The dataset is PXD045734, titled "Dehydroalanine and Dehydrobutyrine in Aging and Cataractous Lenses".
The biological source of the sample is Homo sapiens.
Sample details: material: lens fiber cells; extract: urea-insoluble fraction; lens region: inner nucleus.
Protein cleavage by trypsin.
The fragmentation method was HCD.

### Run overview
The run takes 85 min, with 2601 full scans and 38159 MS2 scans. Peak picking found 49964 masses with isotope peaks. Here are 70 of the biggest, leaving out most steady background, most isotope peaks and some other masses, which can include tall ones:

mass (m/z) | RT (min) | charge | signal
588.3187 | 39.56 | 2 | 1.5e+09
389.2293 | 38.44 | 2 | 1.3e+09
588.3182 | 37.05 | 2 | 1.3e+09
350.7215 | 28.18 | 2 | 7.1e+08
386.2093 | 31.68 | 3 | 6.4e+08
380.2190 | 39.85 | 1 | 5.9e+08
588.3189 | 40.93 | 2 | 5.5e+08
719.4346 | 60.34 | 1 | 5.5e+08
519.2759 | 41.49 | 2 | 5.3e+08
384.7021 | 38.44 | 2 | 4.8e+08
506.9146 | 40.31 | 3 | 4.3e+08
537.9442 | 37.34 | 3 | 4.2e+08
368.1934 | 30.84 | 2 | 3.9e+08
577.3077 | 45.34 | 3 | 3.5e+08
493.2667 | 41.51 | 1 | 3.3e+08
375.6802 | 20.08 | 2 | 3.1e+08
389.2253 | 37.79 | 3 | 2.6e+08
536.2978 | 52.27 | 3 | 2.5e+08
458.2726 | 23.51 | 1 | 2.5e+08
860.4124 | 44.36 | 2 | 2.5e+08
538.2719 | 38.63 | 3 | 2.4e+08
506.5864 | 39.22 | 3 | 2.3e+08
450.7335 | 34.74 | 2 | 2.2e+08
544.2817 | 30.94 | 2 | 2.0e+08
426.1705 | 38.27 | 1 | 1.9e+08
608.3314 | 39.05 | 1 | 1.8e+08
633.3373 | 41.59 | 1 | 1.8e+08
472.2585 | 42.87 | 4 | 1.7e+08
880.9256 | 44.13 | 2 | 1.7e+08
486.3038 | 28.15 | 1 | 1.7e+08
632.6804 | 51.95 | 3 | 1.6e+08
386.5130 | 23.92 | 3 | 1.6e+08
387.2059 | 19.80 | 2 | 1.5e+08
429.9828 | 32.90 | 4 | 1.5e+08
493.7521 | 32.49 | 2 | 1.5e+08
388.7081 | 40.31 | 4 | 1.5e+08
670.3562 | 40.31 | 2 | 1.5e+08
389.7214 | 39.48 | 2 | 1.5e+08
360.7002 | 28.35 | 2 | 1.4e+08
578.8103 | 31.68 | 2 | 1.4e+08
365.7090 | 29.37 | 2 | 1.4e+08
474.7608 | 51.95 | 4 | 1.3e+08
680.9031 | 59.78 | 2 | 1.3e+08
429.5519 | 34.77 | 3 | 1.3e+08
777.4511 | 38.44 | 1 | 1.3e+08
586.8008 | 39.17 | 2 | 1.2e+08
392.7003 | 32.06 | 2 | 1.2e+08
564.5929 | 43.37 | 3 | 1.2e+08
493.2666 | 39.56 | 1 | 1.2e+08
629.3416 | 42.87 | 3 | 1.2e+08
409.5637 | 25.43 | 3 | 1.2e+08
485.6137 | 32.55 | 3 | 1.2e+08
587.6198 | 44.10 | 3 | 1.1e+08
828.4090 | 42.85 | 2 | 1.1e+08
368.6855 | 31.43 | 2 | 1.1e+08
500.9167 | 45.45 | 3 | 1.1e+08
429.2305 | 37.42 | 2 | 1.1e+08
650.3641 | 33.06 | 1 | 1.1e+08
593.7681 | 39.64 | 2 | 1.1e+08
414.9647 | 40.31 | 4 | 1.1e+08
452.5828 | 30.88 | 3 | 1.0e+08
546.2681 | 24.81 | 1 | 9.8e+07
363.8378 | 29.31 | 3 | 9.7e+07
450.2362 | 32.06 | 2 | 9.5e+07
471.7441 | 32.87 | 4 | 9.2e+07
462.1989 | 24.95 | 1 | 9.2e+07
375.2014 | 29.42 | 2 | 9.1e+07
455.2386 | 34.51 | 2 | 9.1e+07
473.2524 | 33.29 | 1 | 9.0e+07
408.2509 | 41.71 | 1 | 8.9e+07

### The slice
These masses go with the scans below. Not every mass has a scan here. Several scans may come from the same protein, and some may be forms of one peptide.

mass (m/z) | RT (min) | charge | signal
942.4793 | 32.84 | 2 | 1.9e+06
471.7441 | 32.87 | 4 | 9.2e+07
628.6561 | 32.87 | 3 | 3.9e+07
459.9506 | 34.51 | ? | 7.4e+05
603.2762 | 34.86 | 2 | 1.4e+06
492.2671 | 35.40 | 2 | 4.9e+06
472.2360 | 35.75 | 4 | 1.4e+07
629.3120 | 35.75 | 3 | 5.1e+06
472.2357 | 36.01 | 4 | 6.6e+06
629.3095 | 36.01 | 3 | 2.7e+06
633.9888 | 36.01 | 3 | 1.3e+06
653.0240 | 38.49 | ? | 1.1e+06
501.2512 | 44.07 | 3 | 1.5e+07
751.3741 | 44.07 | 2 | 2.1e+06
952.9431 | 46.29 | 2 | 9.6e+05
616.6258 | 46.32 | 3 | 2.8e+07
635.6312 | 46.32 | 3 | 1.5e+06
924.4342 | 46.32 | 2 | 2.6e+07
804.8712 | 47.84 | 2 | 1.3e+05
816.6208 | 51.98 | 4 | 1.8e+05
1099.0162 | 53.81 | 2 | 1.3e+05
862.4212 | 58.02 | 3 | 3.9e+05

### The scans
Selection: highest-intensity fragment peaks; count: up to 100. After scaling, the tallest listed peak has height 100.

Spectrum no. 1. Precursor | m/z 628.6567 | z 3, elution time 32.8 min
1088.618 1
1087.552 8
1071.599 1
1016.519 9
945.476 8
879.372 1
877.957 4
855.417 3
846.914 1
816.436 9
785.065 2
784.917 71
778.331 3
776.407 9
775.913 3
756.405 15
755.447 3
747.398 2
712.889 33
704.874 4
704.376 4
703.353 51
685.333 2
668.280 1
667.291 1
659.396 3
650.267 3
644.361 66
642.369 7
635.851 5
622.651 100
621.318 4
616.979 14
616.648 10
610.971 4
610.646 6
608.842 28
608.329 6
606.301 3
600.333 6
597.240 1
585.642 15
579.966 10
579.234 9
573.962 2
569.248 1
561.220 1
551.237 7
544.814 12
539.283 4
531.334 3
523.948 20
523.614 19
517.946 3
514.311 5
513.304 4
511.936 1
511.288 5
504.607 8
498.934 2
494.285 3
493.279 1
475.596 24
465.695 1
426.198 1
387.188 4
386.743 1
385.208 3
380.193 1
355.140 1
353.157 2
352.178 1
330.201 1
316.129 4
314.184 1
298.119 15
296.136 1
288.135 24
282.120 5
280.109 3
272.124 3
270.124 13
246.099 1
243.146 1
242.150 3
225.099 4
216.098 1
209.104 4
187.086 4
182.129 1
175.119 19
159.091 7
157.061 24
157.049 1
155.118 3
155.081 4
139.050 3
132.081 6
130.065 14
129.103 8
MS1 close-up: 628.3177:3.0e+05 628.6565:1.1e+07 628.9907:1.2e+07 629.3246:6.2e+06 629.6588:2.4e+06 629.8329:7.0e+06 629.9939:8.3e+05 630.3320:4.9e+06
Fragment matches: 175.119: y1 +R | 531.334: y4 +SIR | 659.396: y5 +Q | 330.201: y5++ | 386.743: y6++ +I | 494.285: y8++ +SQ | 1088.618: y9 +T | 544.814: y9++ | 608.842: y10++ +Q | 644.361: y11++ +A | 712.889: y12++ +H | 756.405: y13++ +S | 504.607: y13+++ | 784.917: y14++ +G | 523.614: y14+++ | 877.957: y15++ +W | 585.642: y15+++ | 316.129: b2 +EW | 597.240: b5 +GSH | 668.280: b6 +A | 855.417: b15++ | 514.311: y4-NH3 | 642.369: y5-NH3 | 755.447: y6-NH3 | 1071.599: y9-NH3 | 600.333: y10-NH3++ | 635.851: y11-NH3++ | 704.376: y12-NH3++ | 747.398: y13-H2O++ | 775.913: y14-H2O++ | 776.407: y14-NH3++ | 298.119: b2-H2O | 355.140: b3-H2O | 579.234: b5-H2O | 650.267: b6-H2O | 778.331: b7-H2O | 879.372: b8-H2O | 846.914: b15-NH3++ | 288.135: a2 | 569.248: a5 | 622.651: p-H2O+++ | 209.104: internal HA | 216.098: internal SQ | 225.099: internal SH | 242.150: internal QI | 282.120: internal GSH | 296.136: internal SHA | 353.157: internal GSHA | 159.091: Imm-W | 523.948: y14+++ 13C | 704.874: y12-NH3++ 13C
Sequence: EWGSHAQTSQIQSIRR
ID confidence: secure
Runners-up: nothing close

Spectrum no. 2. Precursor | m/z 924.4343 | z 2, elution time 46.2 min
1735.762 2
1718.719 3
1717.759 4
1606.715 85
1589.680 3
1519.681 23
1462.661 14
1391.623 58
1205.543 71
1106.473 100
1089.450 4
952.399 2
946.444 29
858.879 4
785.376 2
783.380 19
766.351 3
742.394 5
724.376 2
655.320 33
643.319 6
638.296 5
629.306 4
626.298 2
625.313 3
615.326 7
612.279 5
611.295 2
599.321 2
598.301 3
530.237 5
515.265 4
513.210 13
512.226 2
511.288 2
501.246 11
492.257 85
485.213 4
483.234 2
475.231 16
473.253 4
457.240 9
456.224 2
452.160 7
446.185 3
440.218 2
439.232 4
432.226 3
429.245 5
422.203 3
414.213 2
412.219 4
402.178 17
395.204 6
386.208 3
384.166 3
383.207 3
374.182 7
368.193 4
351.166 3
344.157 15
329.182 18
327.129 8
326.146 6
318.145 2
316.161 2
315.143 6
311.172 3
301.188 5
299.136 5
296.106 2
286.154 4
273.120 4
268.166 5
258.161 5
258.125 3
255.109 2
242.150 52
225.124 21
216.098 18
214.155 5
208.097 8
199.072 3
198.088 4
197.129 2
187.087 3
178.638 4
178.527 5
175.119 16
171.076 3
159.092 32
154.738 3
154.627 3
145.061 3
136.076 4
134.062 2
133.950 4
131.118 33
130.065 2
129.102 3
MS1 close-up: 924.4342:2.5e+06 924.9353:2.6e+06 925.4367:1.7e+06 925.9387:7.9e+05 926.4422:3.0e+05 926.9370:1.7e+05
Fragment matches: 175.119: y1 +R | 395.204: y3 +GY | 492.257: y4 +P | 655.320: y5 +Y | 783.380: y6 +Q | 946.444: y7 +Y | 1106.473: y8 +C[Carbamidomethyl] | 1205.543: y9 +V | 1391.623: y10 +W | 1462.661: y11 +A | 1519.681: y12 +G | 1606.715: y13 +S | 242.150: b2 +IQ | 329.182: b3 +S | 386.208: b4 +G | 457.240: b5 +A | 643.319: b6 +W | 742.394: b7 +V | 475.231: y4-NH3 | 638.296: y5-NH3 | 766.351: y6-NH3 | 1089.450: y8-NH3 | 1589.680: y13-NH3 | 1717.759: y14-NH3 | 858.879: y14-H2O++ | 225.124: b2-NH3 | 311.172: b3-H2O | 368.193: b4-H2O | 439.232: b5-H2O | 440.218: b5-NH3 | 625.313: b6-H2O | 626.298: b6-NH3 | 724.376: b7-H2O | 214.155: a2 | 301.188: a3 | 429.245: a5 | 615.326: a6 | 145.061: internal SG | 198.088: internal QS-H2O | 216.098: internal QS | 255.109: internal QSG-H2O | 258.125: internal AW | 258.161: internal WV-CO | 273.120: internal QSG | 286.154: internal WV | 315.143: internal GAW | 318.145: internal YPG | 344.157: internal QSGA | 402.178: internal SGAW | 414.213: internal GAWV | 446.185: internal WVC[Carbamidomethyl] | 452.160: internal C[Carbamidomethyl]YQ | 136.076: Imm-Y | 159.092: Imm-W
Sequence: IQSGAWVC[Carbamidomethyl]YQYPGYR
ID confidence: secure
Runners-up: nothing close

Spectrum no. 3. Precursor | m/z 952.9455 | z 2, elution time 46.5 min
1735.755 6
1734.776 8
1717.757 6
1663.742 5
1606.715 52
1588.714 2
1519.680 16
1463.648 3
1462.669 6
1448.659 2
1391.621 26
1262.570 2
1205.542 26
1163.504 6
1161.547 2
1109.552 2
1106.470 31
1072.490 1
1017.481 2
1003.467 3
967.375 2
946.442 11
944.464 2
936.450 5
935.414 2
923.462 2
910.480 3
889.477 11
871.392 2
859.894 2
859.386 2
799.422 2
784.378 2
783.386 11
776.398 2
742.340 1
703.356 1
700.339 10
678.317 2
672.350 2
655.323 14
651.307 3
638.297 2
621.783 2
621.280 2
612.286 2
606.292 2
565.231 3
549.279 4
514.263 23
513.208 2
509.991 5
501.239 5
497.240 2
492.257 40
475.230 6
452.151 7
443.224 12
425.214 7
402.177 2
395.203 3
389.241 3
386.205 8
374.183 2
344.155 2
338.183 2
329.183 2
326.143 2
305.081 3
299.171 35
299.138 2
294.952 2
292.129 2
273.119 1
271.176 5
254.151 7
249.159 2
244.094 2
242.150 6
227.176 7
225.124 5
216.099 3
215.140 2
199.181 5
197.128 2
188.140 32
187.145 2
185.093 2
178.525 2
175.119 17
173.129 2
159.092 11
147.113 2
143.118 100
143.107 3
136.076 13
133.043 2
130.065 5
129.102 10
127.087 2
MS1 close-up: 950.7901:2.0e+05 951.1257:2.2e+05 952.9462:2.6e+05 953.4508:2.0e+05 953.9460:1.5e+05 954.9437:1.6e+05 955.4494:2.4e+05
Relative to scan 2, this peptide measures about 57.02 Da heavier. Shared peaks include scan 2's y6, y7, y8, y9, y10, y11, y12 and y13. Shifted by that mass: scan 2's b2 to 299.171, b3 to 386.205, b4 to 443.224, b5 to 514.263, b6 to 700.339.
Fragment matches: 175.119: y1 +R | 338.183: y2 +Y | 395.203: y3 +G | 492.257: y4 +P | 655.323: y5 +Y | 783.386: y6 +Q | 946.442: y7 +Y | 1106.470: y8 +C[Carbamidomethyl] | 1205.542: y9 +V | 1391.621: y10 +W | 1462.669: y11 +A | 1519.680: y12 +G | 1606.715: y13 +S | 1734.776: y14 +Q | 299.171: b2 +[Carbamidomethyl]-IQ | 386.205: b3 +S | 443.224: b4 +G | 514.263: b5 +A | 700.339: b6 +W | 799.422: b7 +V | 475.230: y4-NH3 | 638.297: y5-NH3 | 1588.714: y13-H2O | 1717.757: y14-NH3 | 859.386: y14-NH3++ | 425.214: b4-H2O | 497.240: b5-NH3 | 143.118: a1 | 271.176: a2 | 672.350: a6 | 216.099: internal QS | 273.119: internal QSG | 292.129: internal YQ | 344.155: internal QSGA | 402.177: internal SGAW | 133.043: Imm-C(cam) | 136.076: Imm-Y | 159.092: Imm-W | 859.894: y14-NH3++ 13C
Sequence: [Carbamidomethyl]-IQSGAWVC[Carbamidomethyl]YQYPGYR
ID confidence: probable
Runners-up: nothing close

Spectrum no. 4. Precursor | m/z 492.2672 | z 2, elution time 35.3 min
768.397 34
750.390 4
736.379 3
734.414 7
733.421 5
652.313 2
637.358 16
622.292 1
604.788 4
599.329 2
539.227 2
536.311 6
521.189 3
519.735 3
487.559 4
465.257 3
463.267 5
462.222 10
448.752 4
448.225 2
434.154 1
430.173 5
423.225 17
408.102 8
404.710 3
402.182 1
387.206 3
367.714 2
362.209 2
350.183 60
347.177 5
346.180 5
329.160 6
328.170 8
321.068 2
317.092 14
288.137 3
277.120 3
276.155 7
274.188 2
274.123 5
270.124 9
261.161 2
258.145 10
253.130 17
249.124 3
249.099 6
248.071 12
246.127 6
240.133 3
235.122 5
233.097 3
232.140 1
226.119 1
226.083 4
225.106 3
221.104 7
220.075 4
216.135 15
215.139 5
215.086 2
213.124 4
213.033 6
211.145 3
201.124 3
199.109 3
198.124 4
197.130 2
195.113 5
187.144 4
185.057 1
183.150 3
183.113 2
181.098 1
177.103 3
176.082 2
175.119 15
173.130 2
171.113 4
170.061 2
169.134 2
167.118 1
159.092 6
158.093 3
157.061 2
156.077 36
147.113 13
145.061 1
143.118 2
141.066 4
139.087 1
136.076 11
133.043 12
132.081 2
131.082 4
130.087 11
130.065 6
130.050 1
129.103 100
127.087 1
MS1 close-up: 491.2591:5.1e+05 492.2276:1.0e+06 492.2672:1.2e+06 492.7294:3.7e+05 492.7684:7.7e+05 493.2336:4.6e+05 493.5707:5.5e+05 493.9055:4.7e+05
Fragment matches: 147.113: y1 +K | 276.155: y2 +E | 423.225: y3 +F | 536.311: y4 +I | 637.358: y5 +T | 768.397: y6 +M | 448.752: y7++ +K | 216.135: b2 +SK | 347.177: b3 +M | 448.225: b4 +T | 129.103: y1-H2O | 130.087: y1-NH3 | 258.145: y2-H2O | 750.390: y6-H2O | 198.124: b2-H2O | 199.109: b2-NH3 | 329.160: b3-H2O | 346.180: b6-NH3++ | 362.209: internal TIF
Sequence: SKMTIFEK
ID confidence: secure
Runners-up: nothing close

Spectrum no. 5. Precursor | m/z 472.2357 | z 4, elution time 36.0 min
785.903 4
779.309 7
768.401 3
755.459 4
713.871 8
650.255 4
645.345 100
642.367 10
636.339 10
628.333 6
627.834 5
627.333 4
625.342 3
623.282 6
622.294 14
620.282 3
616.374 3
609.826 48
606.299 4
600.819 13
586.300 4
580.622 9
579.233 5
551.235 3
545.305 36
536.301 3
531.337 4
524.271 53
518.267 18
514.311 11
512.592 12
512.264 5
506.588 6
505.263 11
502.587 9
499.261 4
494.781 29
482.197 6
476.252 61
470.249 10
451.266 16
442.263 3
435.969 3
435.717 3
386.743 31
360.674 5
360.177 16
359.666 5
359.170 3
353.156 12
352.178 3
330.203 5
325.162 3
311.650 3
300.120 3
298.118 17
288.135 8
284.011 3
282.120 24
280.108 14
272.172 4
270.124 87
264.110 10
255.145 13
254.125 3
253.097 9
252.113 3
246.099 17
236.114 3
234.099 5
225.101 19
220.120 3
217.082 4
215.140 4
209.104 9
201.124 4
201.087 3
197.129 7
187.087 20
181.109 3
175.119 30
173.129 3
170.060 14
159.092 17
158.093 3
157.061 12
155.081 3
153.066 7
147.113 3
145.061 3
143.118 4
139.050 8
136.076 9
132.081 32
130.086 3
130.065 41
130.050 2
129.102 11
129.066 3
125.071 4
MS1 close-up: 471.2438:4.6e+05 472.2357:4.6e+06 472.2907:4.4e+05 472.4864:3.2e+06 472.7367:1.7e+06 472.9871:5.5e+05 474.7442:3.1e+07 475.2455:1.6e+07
Against scan 1, this peptide measures about 1.97 Da heavier. Shared peaks include that scan's y1, y4, y5++ and y6++. Shifted by that mass, divided by the ion's charge: scan 1's y10++ to 609.826, y11++ to 645.345, y12++ to 713.871, y13+++ to 505.263, y14++ to 785.903.
Fragment matches: 175.119: y1 +R | 531.337: y4 +SIR | 330.203: y5++ +Q | 386.743: y6++ +I | 451.266: y7++ +Q[Deamidated] | 494.781: y8++ +S | 545.305: y9++ +T | 609.826: y10++ +Q[Deamidated] | 645.345: y11++ +A | 713.871: y12++ +H | 476.252: y12+++ | 505.263: y13+++ +S | 785.903: y14++ +G | 524.271: y14+++ | 586.300: y15+++ +W | 158.093: y1-NH3 | 514.311: y4-NH3 | 642.367: y5-NH3 | 755.459: y6-NH3 | 442.263: y7-H2O++ | 536.301: y9-H2O++ | 600.819: y10-H2O++ | 636.339: y11-H2O++ | 298.118: b2-H2O | 579.233: b5-H2O | 779.309: b7-H2O | 288.135: a2 | 145.061: internal GS | 173.129: internal SI-CO | 181.109: internal HA-CO | 201.087: internal AQ[Deamidated] | 201.124: internal SI | 209.104: internal HA | 217.082: internal SQ[Deamidated] | 225.101: internal SH | 264.110: internal GSH-H2O | 282.120: internal GSH | 353.156: internal GSHA | 159.092: Imm-W
Sequence: EWGSHAQ[Deamidated]TSQ[Deamidated]IQSIRR
ID confidence: secure
Runners-up: nothing close

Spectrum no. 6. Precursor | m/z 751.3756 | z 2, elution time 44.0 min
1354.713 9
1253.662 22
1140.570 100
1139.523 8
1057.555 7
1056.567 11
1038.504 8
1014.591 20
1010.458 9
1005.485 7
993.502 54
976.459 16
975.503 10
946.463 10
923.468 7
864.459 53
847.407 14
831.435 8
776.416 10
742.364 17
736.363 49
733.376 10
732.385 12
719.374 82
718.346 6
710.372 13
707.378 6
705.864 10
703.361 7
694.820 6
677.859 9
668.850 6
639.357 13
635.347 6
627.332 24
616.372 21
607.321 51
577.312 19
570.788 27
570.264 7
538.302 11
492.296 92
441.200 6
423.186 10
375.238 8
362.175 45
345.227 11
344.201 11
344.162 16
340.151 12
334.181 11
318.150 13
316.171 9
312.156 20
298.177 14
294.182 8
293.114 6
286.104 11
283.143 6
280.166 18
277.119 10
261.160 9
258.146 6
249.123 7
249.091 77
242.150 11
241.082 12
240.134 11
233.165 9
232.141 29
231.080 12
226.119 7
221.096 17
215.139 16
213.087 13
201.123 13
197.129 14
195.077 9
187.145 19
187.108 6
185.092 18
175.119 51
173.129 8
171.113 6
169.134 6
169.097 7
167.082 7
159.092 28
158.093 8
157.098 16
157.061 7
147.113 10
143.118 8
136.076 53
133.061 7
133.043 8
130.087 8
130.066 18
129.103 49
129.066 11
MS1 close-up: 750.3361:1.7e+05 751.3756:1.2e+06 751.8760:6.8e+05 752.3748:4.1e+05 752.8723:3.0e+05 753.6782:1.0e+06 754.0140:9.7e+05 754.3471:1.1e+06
Fragment matches: 175.119: y1 +R | 232.141: y2 +G | 345.227: y3 +I | 492.296: y4 +F | 607.321: y5 +N[Deamidated] | 736.363: y6 +E | 864.459: y7 +K | 993.502: y8 +E | 1140.570: y9 +F | 570.788: y9++ | 1253.662: y10 +I | 627.332: y10++ | 1354.713: y11 +T | 677.859: y11++ | 249.091: b2 +M[Oxidation]T | 362.175: b3 +I | 1010.458: b8 | 158.093: y1-NH3 | 718.346: y6-H2O | 668.850: y11-H2O++ | 185.092: b2-CH4SO | 231.080: b2-H2O | 298.177: b3-CH4SO | 344.162: b3-H2O | 570.264: b9-H2O++ | 221.096: a2 | 334.181: a3 | 719.374: p-CH4SO++ | 742.364: p-H2O++ | 143.118: internal IG-CO | 171.113: internal IG | 187.145: internal TI-CO | 197.129: internal TI-H2O | 215.139: internal TI | 233.165: internal IF-CO | 240.134: internal EK-H2O | 249.123: internal FE-CO | 258.146: internal EK | 261.160: internal IF | 277.119: internal FE
Sequence: M[Oxidation]TIFEKEN[Deamidated]FIGR
ID confidence: secure
Runners-up: nothing close

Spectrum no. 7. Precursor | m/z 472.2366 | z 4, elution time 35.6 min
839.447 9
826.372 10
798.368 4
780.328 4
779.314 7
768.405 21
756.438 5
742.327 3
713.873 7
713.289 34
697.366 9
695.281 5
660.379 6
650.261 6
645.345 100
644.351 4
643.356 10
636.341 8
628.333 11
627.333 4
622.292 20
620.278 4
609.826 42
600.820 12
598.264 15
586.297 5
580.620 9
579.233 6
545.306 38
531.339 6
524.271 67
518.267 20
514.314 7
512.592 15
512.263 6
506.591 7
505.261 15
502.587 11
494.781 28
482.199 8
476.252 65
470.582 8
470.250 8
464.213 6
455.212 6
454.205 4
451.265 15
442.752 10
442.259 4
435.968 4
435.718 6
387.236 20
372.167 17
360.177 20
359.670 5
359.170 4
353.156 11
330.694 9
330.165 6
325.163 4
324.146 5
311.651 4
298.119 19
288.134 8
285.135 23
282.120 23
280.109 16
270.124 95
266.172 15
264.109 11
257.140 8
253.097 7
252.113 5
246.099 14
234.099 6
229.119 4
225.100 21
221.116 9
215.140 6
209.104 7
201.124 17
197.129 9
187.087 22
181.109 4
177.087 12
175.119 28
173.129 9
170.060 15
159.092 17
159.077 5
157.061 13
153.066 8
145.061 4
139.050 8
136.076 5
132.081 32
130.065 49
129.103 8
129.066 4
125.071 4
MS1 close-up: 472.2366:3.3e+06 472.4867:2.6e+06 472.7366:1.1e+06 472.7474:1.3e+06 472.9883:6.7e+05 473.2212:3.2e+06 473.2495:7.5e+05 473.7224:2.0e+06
Same precursor as scan 5 and at about the same time. A modification may sit on another residue here, which would move the fragments between the two sites. The peaks in common include that scan's y9++, y10++, y11++, y12++, y12+++, y13+++, y14+++ and y15+++.
Fragment matches: 175.119: y1 +R | 531.339: y4 +SIR | 266.172: y4++ | 660.379: y5 +Q[Deamidated] | 330.694: y5++ | 387.236: y6++ +I | 451.265: y7++ +Q | 494.781: y8++ +S | 545.306: y9++ +T | 609.826: y10++ +Q[Deamidated] | 645.345: y11++ +A | 713.873: y12++ +H | 476.252: y12+++ | 505.261: y13+++ +S | 524.271: y14+++ +G | 586.297: y15+++ +W | 514.314: y4-NH3 | 643.356: y5-NH3 | 756.438: y6-NH3 | 442.259: y7-H2O++ | 442.752: y7-NH3++ | 600.820: y10-H2O++ | 636.341: y11-H2O++ | 298.119: b2-H2O | 579.233: b5-H2O | 779.314: b7-H2O | 288.134: a2 | 145.061: internal GS | 173.129: internal SI-CO | 181.109: internal HA-CO | 201.124: internal SI | 209.104: internal HA | 225.100: internal SH | 264.109: internal GSH-H2O | 282.120: internal GSH | 330.165: internal IQ[Deamidated]S | 353.156: internal GSHA | 159.092: Imm-W
Sequence: EWGSHAQ[Deamidated]TSQIQ[Deamidated]SIRR
ID confidence: secure
Runners-up: nothing close

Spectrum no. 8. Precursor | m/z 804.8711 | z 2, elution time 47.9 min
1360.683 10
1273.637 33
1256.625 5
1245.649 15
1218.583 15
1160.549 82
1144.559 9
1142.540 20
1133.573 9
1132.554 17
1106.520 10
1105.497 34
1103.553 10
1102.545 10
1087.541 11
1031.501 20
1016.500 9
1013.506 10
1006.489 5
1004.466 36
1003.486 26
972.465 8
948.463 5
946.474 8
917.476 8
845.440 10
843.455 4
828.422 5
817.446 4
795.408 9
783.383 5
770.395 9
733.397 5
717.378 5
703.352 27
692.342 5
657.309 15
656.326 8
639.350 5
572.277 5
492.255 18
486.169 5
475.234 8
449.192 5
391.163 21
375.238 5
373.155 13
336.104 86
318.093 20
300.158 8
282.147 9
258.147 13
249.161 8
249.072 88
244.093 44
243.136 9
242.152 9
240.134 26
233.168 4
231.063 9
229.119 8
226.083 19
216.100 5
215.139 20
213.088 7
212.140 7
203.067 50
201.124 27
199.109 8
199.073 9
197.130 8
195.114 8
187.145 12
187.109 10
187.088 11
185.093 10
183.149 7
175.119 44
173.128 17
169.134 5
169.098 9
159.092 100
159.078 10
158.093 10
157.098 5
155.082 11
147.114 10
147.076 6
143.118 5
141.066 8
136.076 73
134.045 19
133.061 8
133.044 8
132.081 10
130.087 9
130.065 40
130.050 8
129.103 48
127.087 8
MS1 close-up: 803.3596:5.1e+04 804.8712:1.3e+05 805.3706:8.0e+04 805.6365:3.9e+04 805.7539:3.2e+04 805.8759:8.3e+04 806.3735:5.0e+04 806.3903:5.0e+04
Fragment matches: 134.045: y1 +D | 249.072: y2 +D | 336.104: y3 +S | 449.192: y4 +I | 1105.497: y9 | 1218.583: y10 +I | 244.093: b2 +EN | 391.163: b3 +F | 717.378: b6 +IGR | 845.440: b7 +Q | 1031.501: b8 +W | 1160.549: b9 +E | 1273.637: b10 +I | 1360.683: b11 +S | 231.063: y2-H2O | 318.093: y3-H2O | 226.083: b2-H2O | 373.155: b3-H2O | 1013.506: b8-H2O | 1142.540: b9-H2O | 1256.625: b10-NH3 | 216.100: a2 | 1132.554: a9 | 1245.649: a10 | 173.128: internal IS-CO | 201.124: internal IS | 203.067: internal SD | 215.139: internal EI-CO | 243.136: internal EI | 159.092: Imm-W
Sequence: ENFIGRQWEISDD
ID confidence: secure
Runners-up: nothing close

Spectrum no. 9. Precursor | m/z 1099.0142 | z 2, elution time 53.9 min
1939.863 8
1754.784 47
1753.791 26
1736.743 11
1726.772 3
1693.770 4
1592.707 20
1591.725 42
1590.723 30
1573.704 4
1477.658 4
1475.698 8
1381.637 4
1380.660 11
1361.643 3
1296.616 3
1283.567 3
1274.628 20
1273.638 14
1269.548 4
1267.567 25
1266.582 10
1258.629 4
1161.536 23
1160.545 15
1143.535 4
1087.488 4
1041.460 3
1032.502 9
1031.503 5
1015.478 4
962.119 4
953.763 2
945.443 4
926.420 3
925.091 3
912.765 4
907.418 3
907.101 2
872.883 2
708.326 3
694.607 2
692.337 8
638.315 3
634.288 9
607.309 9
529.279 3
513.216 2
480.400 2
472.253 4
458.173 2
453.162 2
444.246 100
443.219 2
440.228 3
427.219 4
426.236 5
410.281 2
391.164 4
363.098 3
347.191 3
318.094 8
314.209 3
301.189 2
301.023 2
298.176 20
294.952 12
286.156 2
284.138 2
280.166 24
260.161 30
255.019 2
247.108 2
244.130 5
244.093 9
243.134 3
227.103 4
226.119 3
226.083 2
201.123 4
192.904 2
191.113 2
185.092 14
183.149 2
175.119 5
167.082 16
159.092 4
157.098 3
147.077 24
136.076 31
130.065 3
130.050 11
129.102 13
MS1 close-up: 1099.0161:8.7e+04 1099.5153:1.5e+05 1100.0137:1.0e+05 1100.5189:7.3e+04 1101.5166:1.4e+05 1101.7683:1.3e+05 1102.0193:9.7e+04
Relative to scan 8, the neutral mass is about 588.29 Da heavier. The peaks in common include scan 8's b2, b3, b8, b9 and b10. Moved by the same mass: scan 8's y9 to 1693.770 (y14 here).
Fragment matches: 147.077: y1 +Q | 260.161: y2 +L | 347.191: y3 +S | 444.246: y4 +P | 607.309: y5 +Y | 1693.770: y14 | 244.093: b2 +EN | 391.164: b3 +F | 1031.503: b8 | 1160.545: b9 +E | 1273.638: b10 +I | 1475.698: b12 +SD | 1590.723: b13 +D | 1753.791: b14 +Y | 130.050: y1-NH3 | 243.134: y2-NH3 | 426.236: y4-H2O | 427.219: y4-NH3 | 226.083: b2-H2O | 1143.535: b9-NH3 | 1573.704: b13-NH3 | 1736.743: b14-NH3 | 157.098: internal PS-CO | 167.082: internal PS-H2O | 185.092: internal PS | 201.123: internal IS | 280.166: internal PSL-H2O | 298.176: internal PSL | 318.094: internal SDD | 136.076: Imm-Y | 159.092: Imm-W | 1591.725: b13 13C | 1754.784: b14 13C
Sequence: ENFIGRQWEISDDYPSLQ
ID confidence: secure
Runners-up: nothing close

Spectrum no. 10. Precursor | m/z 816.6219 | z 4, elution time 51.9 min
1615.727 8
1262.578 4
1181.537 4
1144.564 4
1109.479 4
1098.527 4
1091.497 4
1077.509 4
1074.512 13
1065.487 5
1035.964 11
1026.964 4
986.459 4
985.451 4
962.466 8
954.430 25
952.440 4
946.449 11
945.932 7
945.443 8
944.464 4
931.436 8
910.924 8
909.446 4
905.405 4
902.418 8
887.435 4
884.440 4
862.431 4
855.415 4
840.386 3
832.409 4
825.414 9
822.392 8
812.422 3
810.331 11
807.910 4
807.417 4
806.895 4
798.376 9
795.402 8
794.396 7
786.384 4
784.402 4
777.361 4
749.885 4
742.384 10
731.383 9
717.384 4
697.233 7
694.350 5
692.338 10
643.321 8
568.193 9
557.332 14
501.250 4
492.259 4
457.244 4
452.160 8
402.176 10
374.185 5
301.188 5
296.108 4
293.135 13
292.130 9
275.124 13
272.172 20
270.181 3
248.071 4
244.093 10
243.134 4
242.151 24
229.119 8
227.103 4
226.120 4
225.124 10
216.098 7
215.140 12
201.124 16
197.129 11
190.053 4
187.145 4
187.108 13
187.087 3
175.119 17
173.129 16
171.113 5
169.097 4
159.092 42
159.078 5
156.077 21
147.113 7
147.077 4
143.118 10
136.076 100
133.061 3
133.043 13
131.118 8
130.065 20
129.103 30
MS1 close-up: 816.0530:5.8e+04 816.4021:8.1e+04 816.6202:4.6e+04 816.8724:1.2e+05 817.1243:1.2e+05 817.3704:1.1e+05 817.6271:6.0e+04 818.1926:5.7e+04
Relative to scan 2, this peptide measures about 1415.60 Da heavier. The peaks in common include that scan's b2, b5, b6 and b7.
Fragment matches: 156.077: y1 +H | 293.135: y2 +H | 568.193: y4 +C[Carbamidomethyl]D | 697.233: y5 +E | 810.331: y6 +L | 954.430: y15++ | 1035.964: y16++ +Y | 1181.537: y18++ +YQ | 242.151: b2 +IQ | 457.244: b5 +SGA | 643.321: b6 +W | 742.384: b7 +V | 902.418: b8 +C[Carbamidomethyl] | 1065.487: b9 +Y | 275.124: y2-H2O | 905.405: y7-H2O | 945.932: y15-NH3++ | 1026.964: y16-H2O++ | 1091.497: y17-NH3++ | 225.124: b2-NH3 | 301.188: a3 | 216.098: internal SGA | 402.176: internal SGAW | 452.160: internal C[Carbamidomethyl]YQ | 133.043: Imm-C(cam) | 136.076: Imm-Y | 159.092: Imm-W
Sequence: IQSGAWVC[Carbamidomethyl]YQYPGYRGYQYILEC[Carbamidomethyl]DHH
ID confidence: secure
Runners-up: nothing close

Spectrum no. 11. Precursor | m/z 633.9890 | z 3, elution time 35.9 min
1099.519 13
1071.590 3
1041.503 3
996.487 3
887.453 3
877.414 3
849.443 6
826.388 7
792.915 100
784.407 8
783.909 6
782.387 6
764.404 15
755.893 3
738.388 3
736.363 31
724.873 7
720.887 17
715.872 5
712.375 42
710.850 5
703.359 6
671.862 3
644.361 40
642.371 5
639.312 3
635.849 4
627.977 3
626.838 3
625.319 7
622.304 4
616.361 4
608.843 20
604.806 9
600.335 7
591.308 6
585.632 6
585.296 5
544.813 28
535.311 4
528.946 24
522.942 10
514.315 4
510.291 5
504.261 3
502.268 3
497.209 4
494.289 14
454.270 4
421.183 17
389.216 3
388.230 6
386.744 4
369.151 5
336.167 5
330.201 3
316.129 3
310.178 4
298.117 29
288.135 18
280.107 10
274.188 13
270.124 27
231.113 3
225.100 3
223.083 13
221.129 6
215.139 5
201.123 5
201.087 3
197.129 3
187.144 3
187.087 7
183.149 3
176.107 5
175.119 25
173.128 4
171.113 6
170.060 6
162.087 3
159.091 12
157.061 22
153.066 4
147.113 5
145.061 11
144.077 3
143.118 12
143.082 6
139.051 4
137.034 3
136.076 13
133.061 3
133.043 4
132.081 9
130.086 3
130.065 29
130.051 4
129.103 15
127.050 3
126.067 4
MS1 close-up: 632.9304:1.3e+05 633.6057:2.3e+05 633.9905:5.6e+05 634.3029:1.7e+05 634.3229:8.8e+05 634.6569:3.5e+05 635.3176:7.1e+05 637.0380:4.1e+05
Against scan 1, this peptide measures about 16.00 Da heavier. Shared peaks include that scan's b2, y1, y5++, y6++, y8++, y9++, y10++ and y11++. Moved by the same mass, divided by the ion's charge: that scan's y12++ to 720.887, y13++ to 764.404, y14++ to 792.915, y14+++ to 528.946.
Fragment matches: 175.119: y1 +R | 330.201: y5++ | 386.744: y6++ +I | 494.289: y8++ +SQ | 544.813: y9++ +T | 608.843: y10++ +Q | 644.361: y11++ +A | 720.887: y12++ +H[Oxidation] | 764.404: y13++ +S | 792.915: y14++ +G | 528.946: y14+++ | 316.129: b2 +EW | 514.315: y4-NH3 | 642.371: y5-NH3 | 1071.590: y9-NH3 | 600.335: y10-NH3++ | 635.849: y11-NH3++ | 712.375: y12-NH3++ | 755.893: y13-NH3++ | 783.909: y14-H2O++ | 784.407: y14-NH3++ | 298.117: b2-H2O | 288.135: a2 | 627.977: p-H2O+++ | 127.050: internal GS-H2O | 145.061: internal GS | 173.128: internal SI-CO | 201.123: internal SI | 225.100: internal H[Oxidation]A | 369.151: internal GSH[Oxidation]A | 159.091: Imm-W
Sequence: EWGSH[Oxidation]AQTSQIQSIRR
ID confidence: probable
Runners-up: nothing close

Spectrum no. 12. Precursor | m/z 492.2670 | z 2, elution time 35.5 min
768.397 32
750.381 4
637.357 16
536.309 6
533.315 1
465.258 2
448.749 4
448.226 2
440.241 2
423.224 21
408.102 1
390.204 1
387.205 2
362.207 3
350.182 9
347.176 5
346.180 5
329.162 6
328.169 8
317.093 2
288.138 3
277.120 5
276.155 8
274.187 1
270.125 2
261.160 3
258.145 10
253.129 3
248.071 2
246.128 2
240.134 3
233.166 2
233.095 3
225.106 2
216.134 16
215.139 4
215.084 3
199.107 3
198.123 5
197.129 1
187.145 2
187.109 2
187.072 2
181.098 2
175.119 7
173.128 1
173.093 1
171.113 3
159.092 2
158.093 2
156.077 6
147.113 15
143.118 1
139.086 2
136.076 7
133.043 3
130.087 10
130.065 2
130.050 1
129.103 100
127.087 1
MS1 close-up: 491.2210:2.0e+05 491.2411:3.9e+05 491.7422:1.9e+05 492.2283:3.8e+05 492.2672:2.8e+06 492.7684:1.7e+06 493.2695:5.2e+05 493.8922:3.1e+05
Same precursor as scan 4 and at about the same time. The peaks in common include that scan's b4, y1, y2, y3, y4, y5, y6 and y7++.
Fragment matches: 147.113: y1 +K | 276.155: y2 +E | 423.224: y3 +F | 536.309: y4 +I | 637.357: y5 +T | 768.397: y6 +M | 448.749: y7++ +K | 216.134: b2 +SK | 347.176: b3 +M | 448.226: b4 +T | 129.103: y1-H2O | 130.087: y1-NH3 | 258.145: y2-H2O | 750.381: y6-H2O | 440.241: y7-NH3++ | 198.123: b2-H2O | 199.107: b2-NH3 | 329.162: b3-H2O | 346.180: b6-NH3++ | 187.145: internal TI-CO | 197.129: internal TI-H2O | 215.084: internal MT-H2O | 215.139: internal TI | 233.095: internal MT | 233.166: internal IF-CO | 261.160: internal IF | 277.120: internal FE | 362.207: internal TIF | 390.204: internal IFE
Sequence: SKMTIFEK
ID confidence: secure
Runners-up: nothing close

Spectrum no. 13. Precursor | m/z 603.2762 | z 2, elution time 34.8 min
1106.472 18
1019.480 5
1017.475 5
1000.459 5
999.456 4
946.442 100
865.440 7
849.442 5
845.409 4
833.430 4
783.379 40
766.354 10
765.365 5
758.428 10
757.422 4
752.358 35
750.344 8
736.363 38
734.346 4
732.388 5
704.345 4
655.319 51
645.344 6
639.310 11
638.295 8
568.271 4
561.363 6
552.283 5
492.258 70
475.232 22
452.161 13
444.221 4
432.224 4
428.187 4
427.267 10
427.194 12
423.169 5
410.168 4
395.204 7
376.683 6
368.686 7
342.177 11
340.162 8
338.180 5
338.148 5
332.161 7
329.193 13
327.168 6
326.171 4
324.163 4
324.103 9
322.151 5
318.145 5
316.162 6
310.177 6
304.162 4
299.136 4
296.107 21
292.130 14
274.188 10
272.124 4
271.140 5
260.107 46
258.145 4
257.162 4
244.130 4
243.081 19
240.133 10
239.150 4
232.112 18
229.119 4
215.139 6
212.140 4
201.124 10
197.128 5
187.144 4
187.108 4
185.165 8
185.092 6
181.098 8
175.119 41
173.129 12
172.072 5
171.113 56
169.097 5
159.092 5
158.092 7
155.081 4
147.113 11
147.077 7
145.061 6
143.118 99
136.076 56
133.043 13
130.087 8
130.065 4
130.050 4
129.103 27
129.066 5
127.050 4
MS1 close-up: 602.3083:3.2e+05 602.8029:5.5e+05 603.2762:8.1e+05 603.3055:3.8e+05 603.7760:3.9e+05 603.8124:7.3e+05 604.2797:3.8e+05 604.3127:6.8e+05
Relative to scan 2, the neutral mass is about 642.32 Da lighter. Shared peaks include that scan's y1, y3, y4, y5, y6, y7 and y8.
Fragment matches: 175.119: y1 +R | 338.180: y2 +Y | 395.204: y3 +G | 492.258: y4 +P | 655.319: y5 +Y | 783.379: y6 +Q | 946.442: y7 +Y | 1106.472: y8 +C[Carbamidomethyl] | 260.107: b2 +VC[Carbamidomethyl] | 423.169: b3 +Y | 158.092: y1-NH3 | 475.232: y4-NH3 | 638.295: y5-NH3 | 766.354: y6-NH3 | 232.112: a2 | 318.145: internal YPG | 452.161: internal C[Carbamidomethyl]YQ | 133.043: Imm-C(cam) | 136.076: Imm-Y
Sequence: VC[Carbamidomethyl]YQYPGYR
ID confidence: secure
Runners-up: nothing close

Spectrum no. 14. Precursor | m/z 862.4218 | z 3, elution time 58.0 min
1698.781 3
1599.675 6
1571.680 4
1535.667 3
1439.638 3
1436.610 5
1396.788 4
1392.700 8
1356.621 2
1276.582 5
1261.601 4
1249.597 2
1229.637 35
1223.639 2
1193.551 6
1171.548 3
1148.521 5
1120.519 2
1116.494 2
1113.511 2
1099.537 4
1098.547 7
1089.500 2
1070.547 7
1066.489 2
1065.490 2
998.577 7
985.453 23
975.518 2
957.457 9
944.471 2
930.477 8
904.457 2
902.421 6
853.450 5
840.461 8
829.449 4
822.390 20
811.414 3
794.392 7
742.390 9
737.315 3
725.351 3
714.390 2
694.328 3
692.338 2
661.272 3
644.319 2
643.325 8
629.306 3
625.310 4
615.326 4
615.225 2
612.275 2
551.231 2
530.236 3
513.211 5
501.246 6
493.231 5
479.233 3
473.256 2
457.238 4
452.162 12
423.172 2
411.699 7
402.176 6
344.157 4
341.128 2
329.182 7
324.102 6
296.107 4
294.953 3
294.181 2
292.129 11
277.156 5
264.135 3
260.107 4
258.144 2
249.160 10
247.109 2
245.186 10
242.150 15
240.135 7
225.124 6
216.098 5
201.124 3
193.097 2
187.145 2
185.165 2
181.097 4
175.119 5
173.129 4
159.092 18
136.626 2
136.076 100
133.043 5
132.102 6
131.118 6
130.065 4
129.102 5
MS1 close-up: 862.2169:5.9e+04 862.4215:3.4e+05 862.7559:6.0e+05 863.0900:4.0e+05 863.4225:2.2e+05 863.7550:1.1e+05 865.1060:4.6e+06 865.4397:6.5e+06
Compared with scan 10, the neutral mass is about 678.21 Da lighter. Recurring here: that scan's b2, b5, b6, b7, b8 and b9. Shifted by that mass, divided by the ion's charge: scan 10's y15++ to 615.326 (y10++ here).
Fragment matches: 132.102: y1 +L | 245.186: y2 +I | 1229.637: y10 | 615.326: y10++ | 1392.700: y11 +Y | 242.150: b2 +IQ | 329.182: b3 +S | 457.238: b5 +GA | 643.325: b6 +W | 742.390: b7 +V | 902.421: b8 +C[Carbamidomethyl] | 1065.490: b9 +Y | 1193.551: b10 +Q | 1356.621: b11 +Y | 1089.500: b18++ | 1120.519: y18-NH3++ | 225.124: b2-NH3 | 625.310: b6-H2O | 714.390: a7 | 216.098: internal QS | 249.160: internal YI-CO | 260.107: internal VC[Carbamidomethyl] | 264.135: internal YQ-CO | 277.156: internal YI | 292.129: internal YQ | 296.107: internal C[Carbamidomethyl]Y-CO | 324.102: internal C[Carbamidomethyl]Y | 344.157: internal QSGA | 402.176: internal SGAW | 423.172: internal VC[Carbamidomethyl]Y | 452.162: internal C[Carbamidomethyl]YQ | 551.231: internal VC[Carbamidomethyl]YQ | 615.225: internal C[Carbamidomethyl]YQY | 694.328: internal PGYRGY | 133.043: Imm-C(cam) | 136.076: Imm-Y | 159.092: Imm-W | 1066.489: b9 13C
Sequence: IQSGAWVC[Carbamidomethyl]YQYPGYRGYQYIL
ID confidence: secure
Runners-up: nothing close

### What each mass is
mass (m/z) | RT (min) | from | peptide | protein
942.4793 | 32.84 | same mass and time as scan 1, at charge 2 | EWGSHAQTSQIQSIRR | CRYBA1
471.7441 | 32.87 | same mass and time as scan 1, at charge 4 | EWGSHAQTSQIQSIRR | CRYBA1
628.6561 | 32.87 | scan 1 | EWGSHAQTSQIQSIRR | CRYBA1
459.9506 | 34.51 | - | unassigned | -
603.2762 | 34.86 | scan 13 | VC[Carbamidomethyl]YQYPGYR | CRYBA1
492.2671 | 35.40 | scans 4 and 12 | SKMTIFEK | CRYBA1
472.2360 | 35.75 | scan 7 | EWGSHAQ[Deamidated]TSQIQ[Deamidated]SIRR | CRYBA1
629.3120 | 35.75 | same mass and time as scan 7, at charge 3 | EWGSHAQ[Deamidated]TSQIQ[Deamidated]SIRR | CRYBA1
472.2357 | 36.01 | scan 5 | EWGSHAQ[Deamidated]TSQ[Deamidated]IQSIRR | CRYBA1
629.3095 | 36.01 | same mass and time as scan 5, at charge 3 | EWGSHAQ[Deamidated]TSQ[Deamidated]IQSIRR | CRYBA1
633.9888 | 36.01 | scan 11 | EWGSH[Oxidation]AQTSQIQSIRR | CRYBA1
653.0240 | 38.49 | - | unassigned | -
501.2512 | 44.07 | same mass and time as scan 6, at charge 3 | M[Oxidation]TIFEKEN[Deamidated]FIGR | CRYBA1
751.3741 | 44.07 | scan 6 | M[Oxidation]TIFEKEN[Deamidated]FIGR | CRYBA1
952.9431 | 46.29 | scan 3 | [Carbamidomethyl]-IQSGAWVC[Carbamidomethyl]YQYPGYR | CRYBA1
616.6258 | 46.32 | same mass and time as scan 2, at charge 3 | IQSGAWVC[Carbamidomethyl]YQYPGYR | CRYBA1
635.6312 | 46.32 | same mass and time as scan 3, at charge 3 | [Carbamidomethyl]-IQSGAWVC[Carbamidomethyl]YQYPGYR | CRYBA1
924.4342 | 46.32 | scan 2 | IQSGAWVC[Carbamidomethyl]YQYPGYR | CRYBA1
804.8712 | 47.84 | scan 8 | ENFIGRQWEISDD | CRYBA1
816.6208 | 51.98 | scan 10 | IQSGAWVC[Carbamidomethyl]YQYPGYRGYQYILEC[Carbamidomethyl]DHH | CRYBA1
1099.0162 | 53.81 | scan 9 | ENFIGRQWEISDDYPSLQ | CRYBA1
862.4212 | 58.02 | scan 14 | IQSGAWVC[Carbamidomethyl]YQYPGYRGYQYIL | CRYBA1

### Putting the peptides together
- Scans 1, 2, 3, 4, 5, 6, 7, 8, 9, 10, 11, 12, 13 and 14: 9 peptides of Beta-crystallin A3 (CRYBA1, P05813). These scans cover residues 124-149, 163-188 and 197-212 of its 215 residues.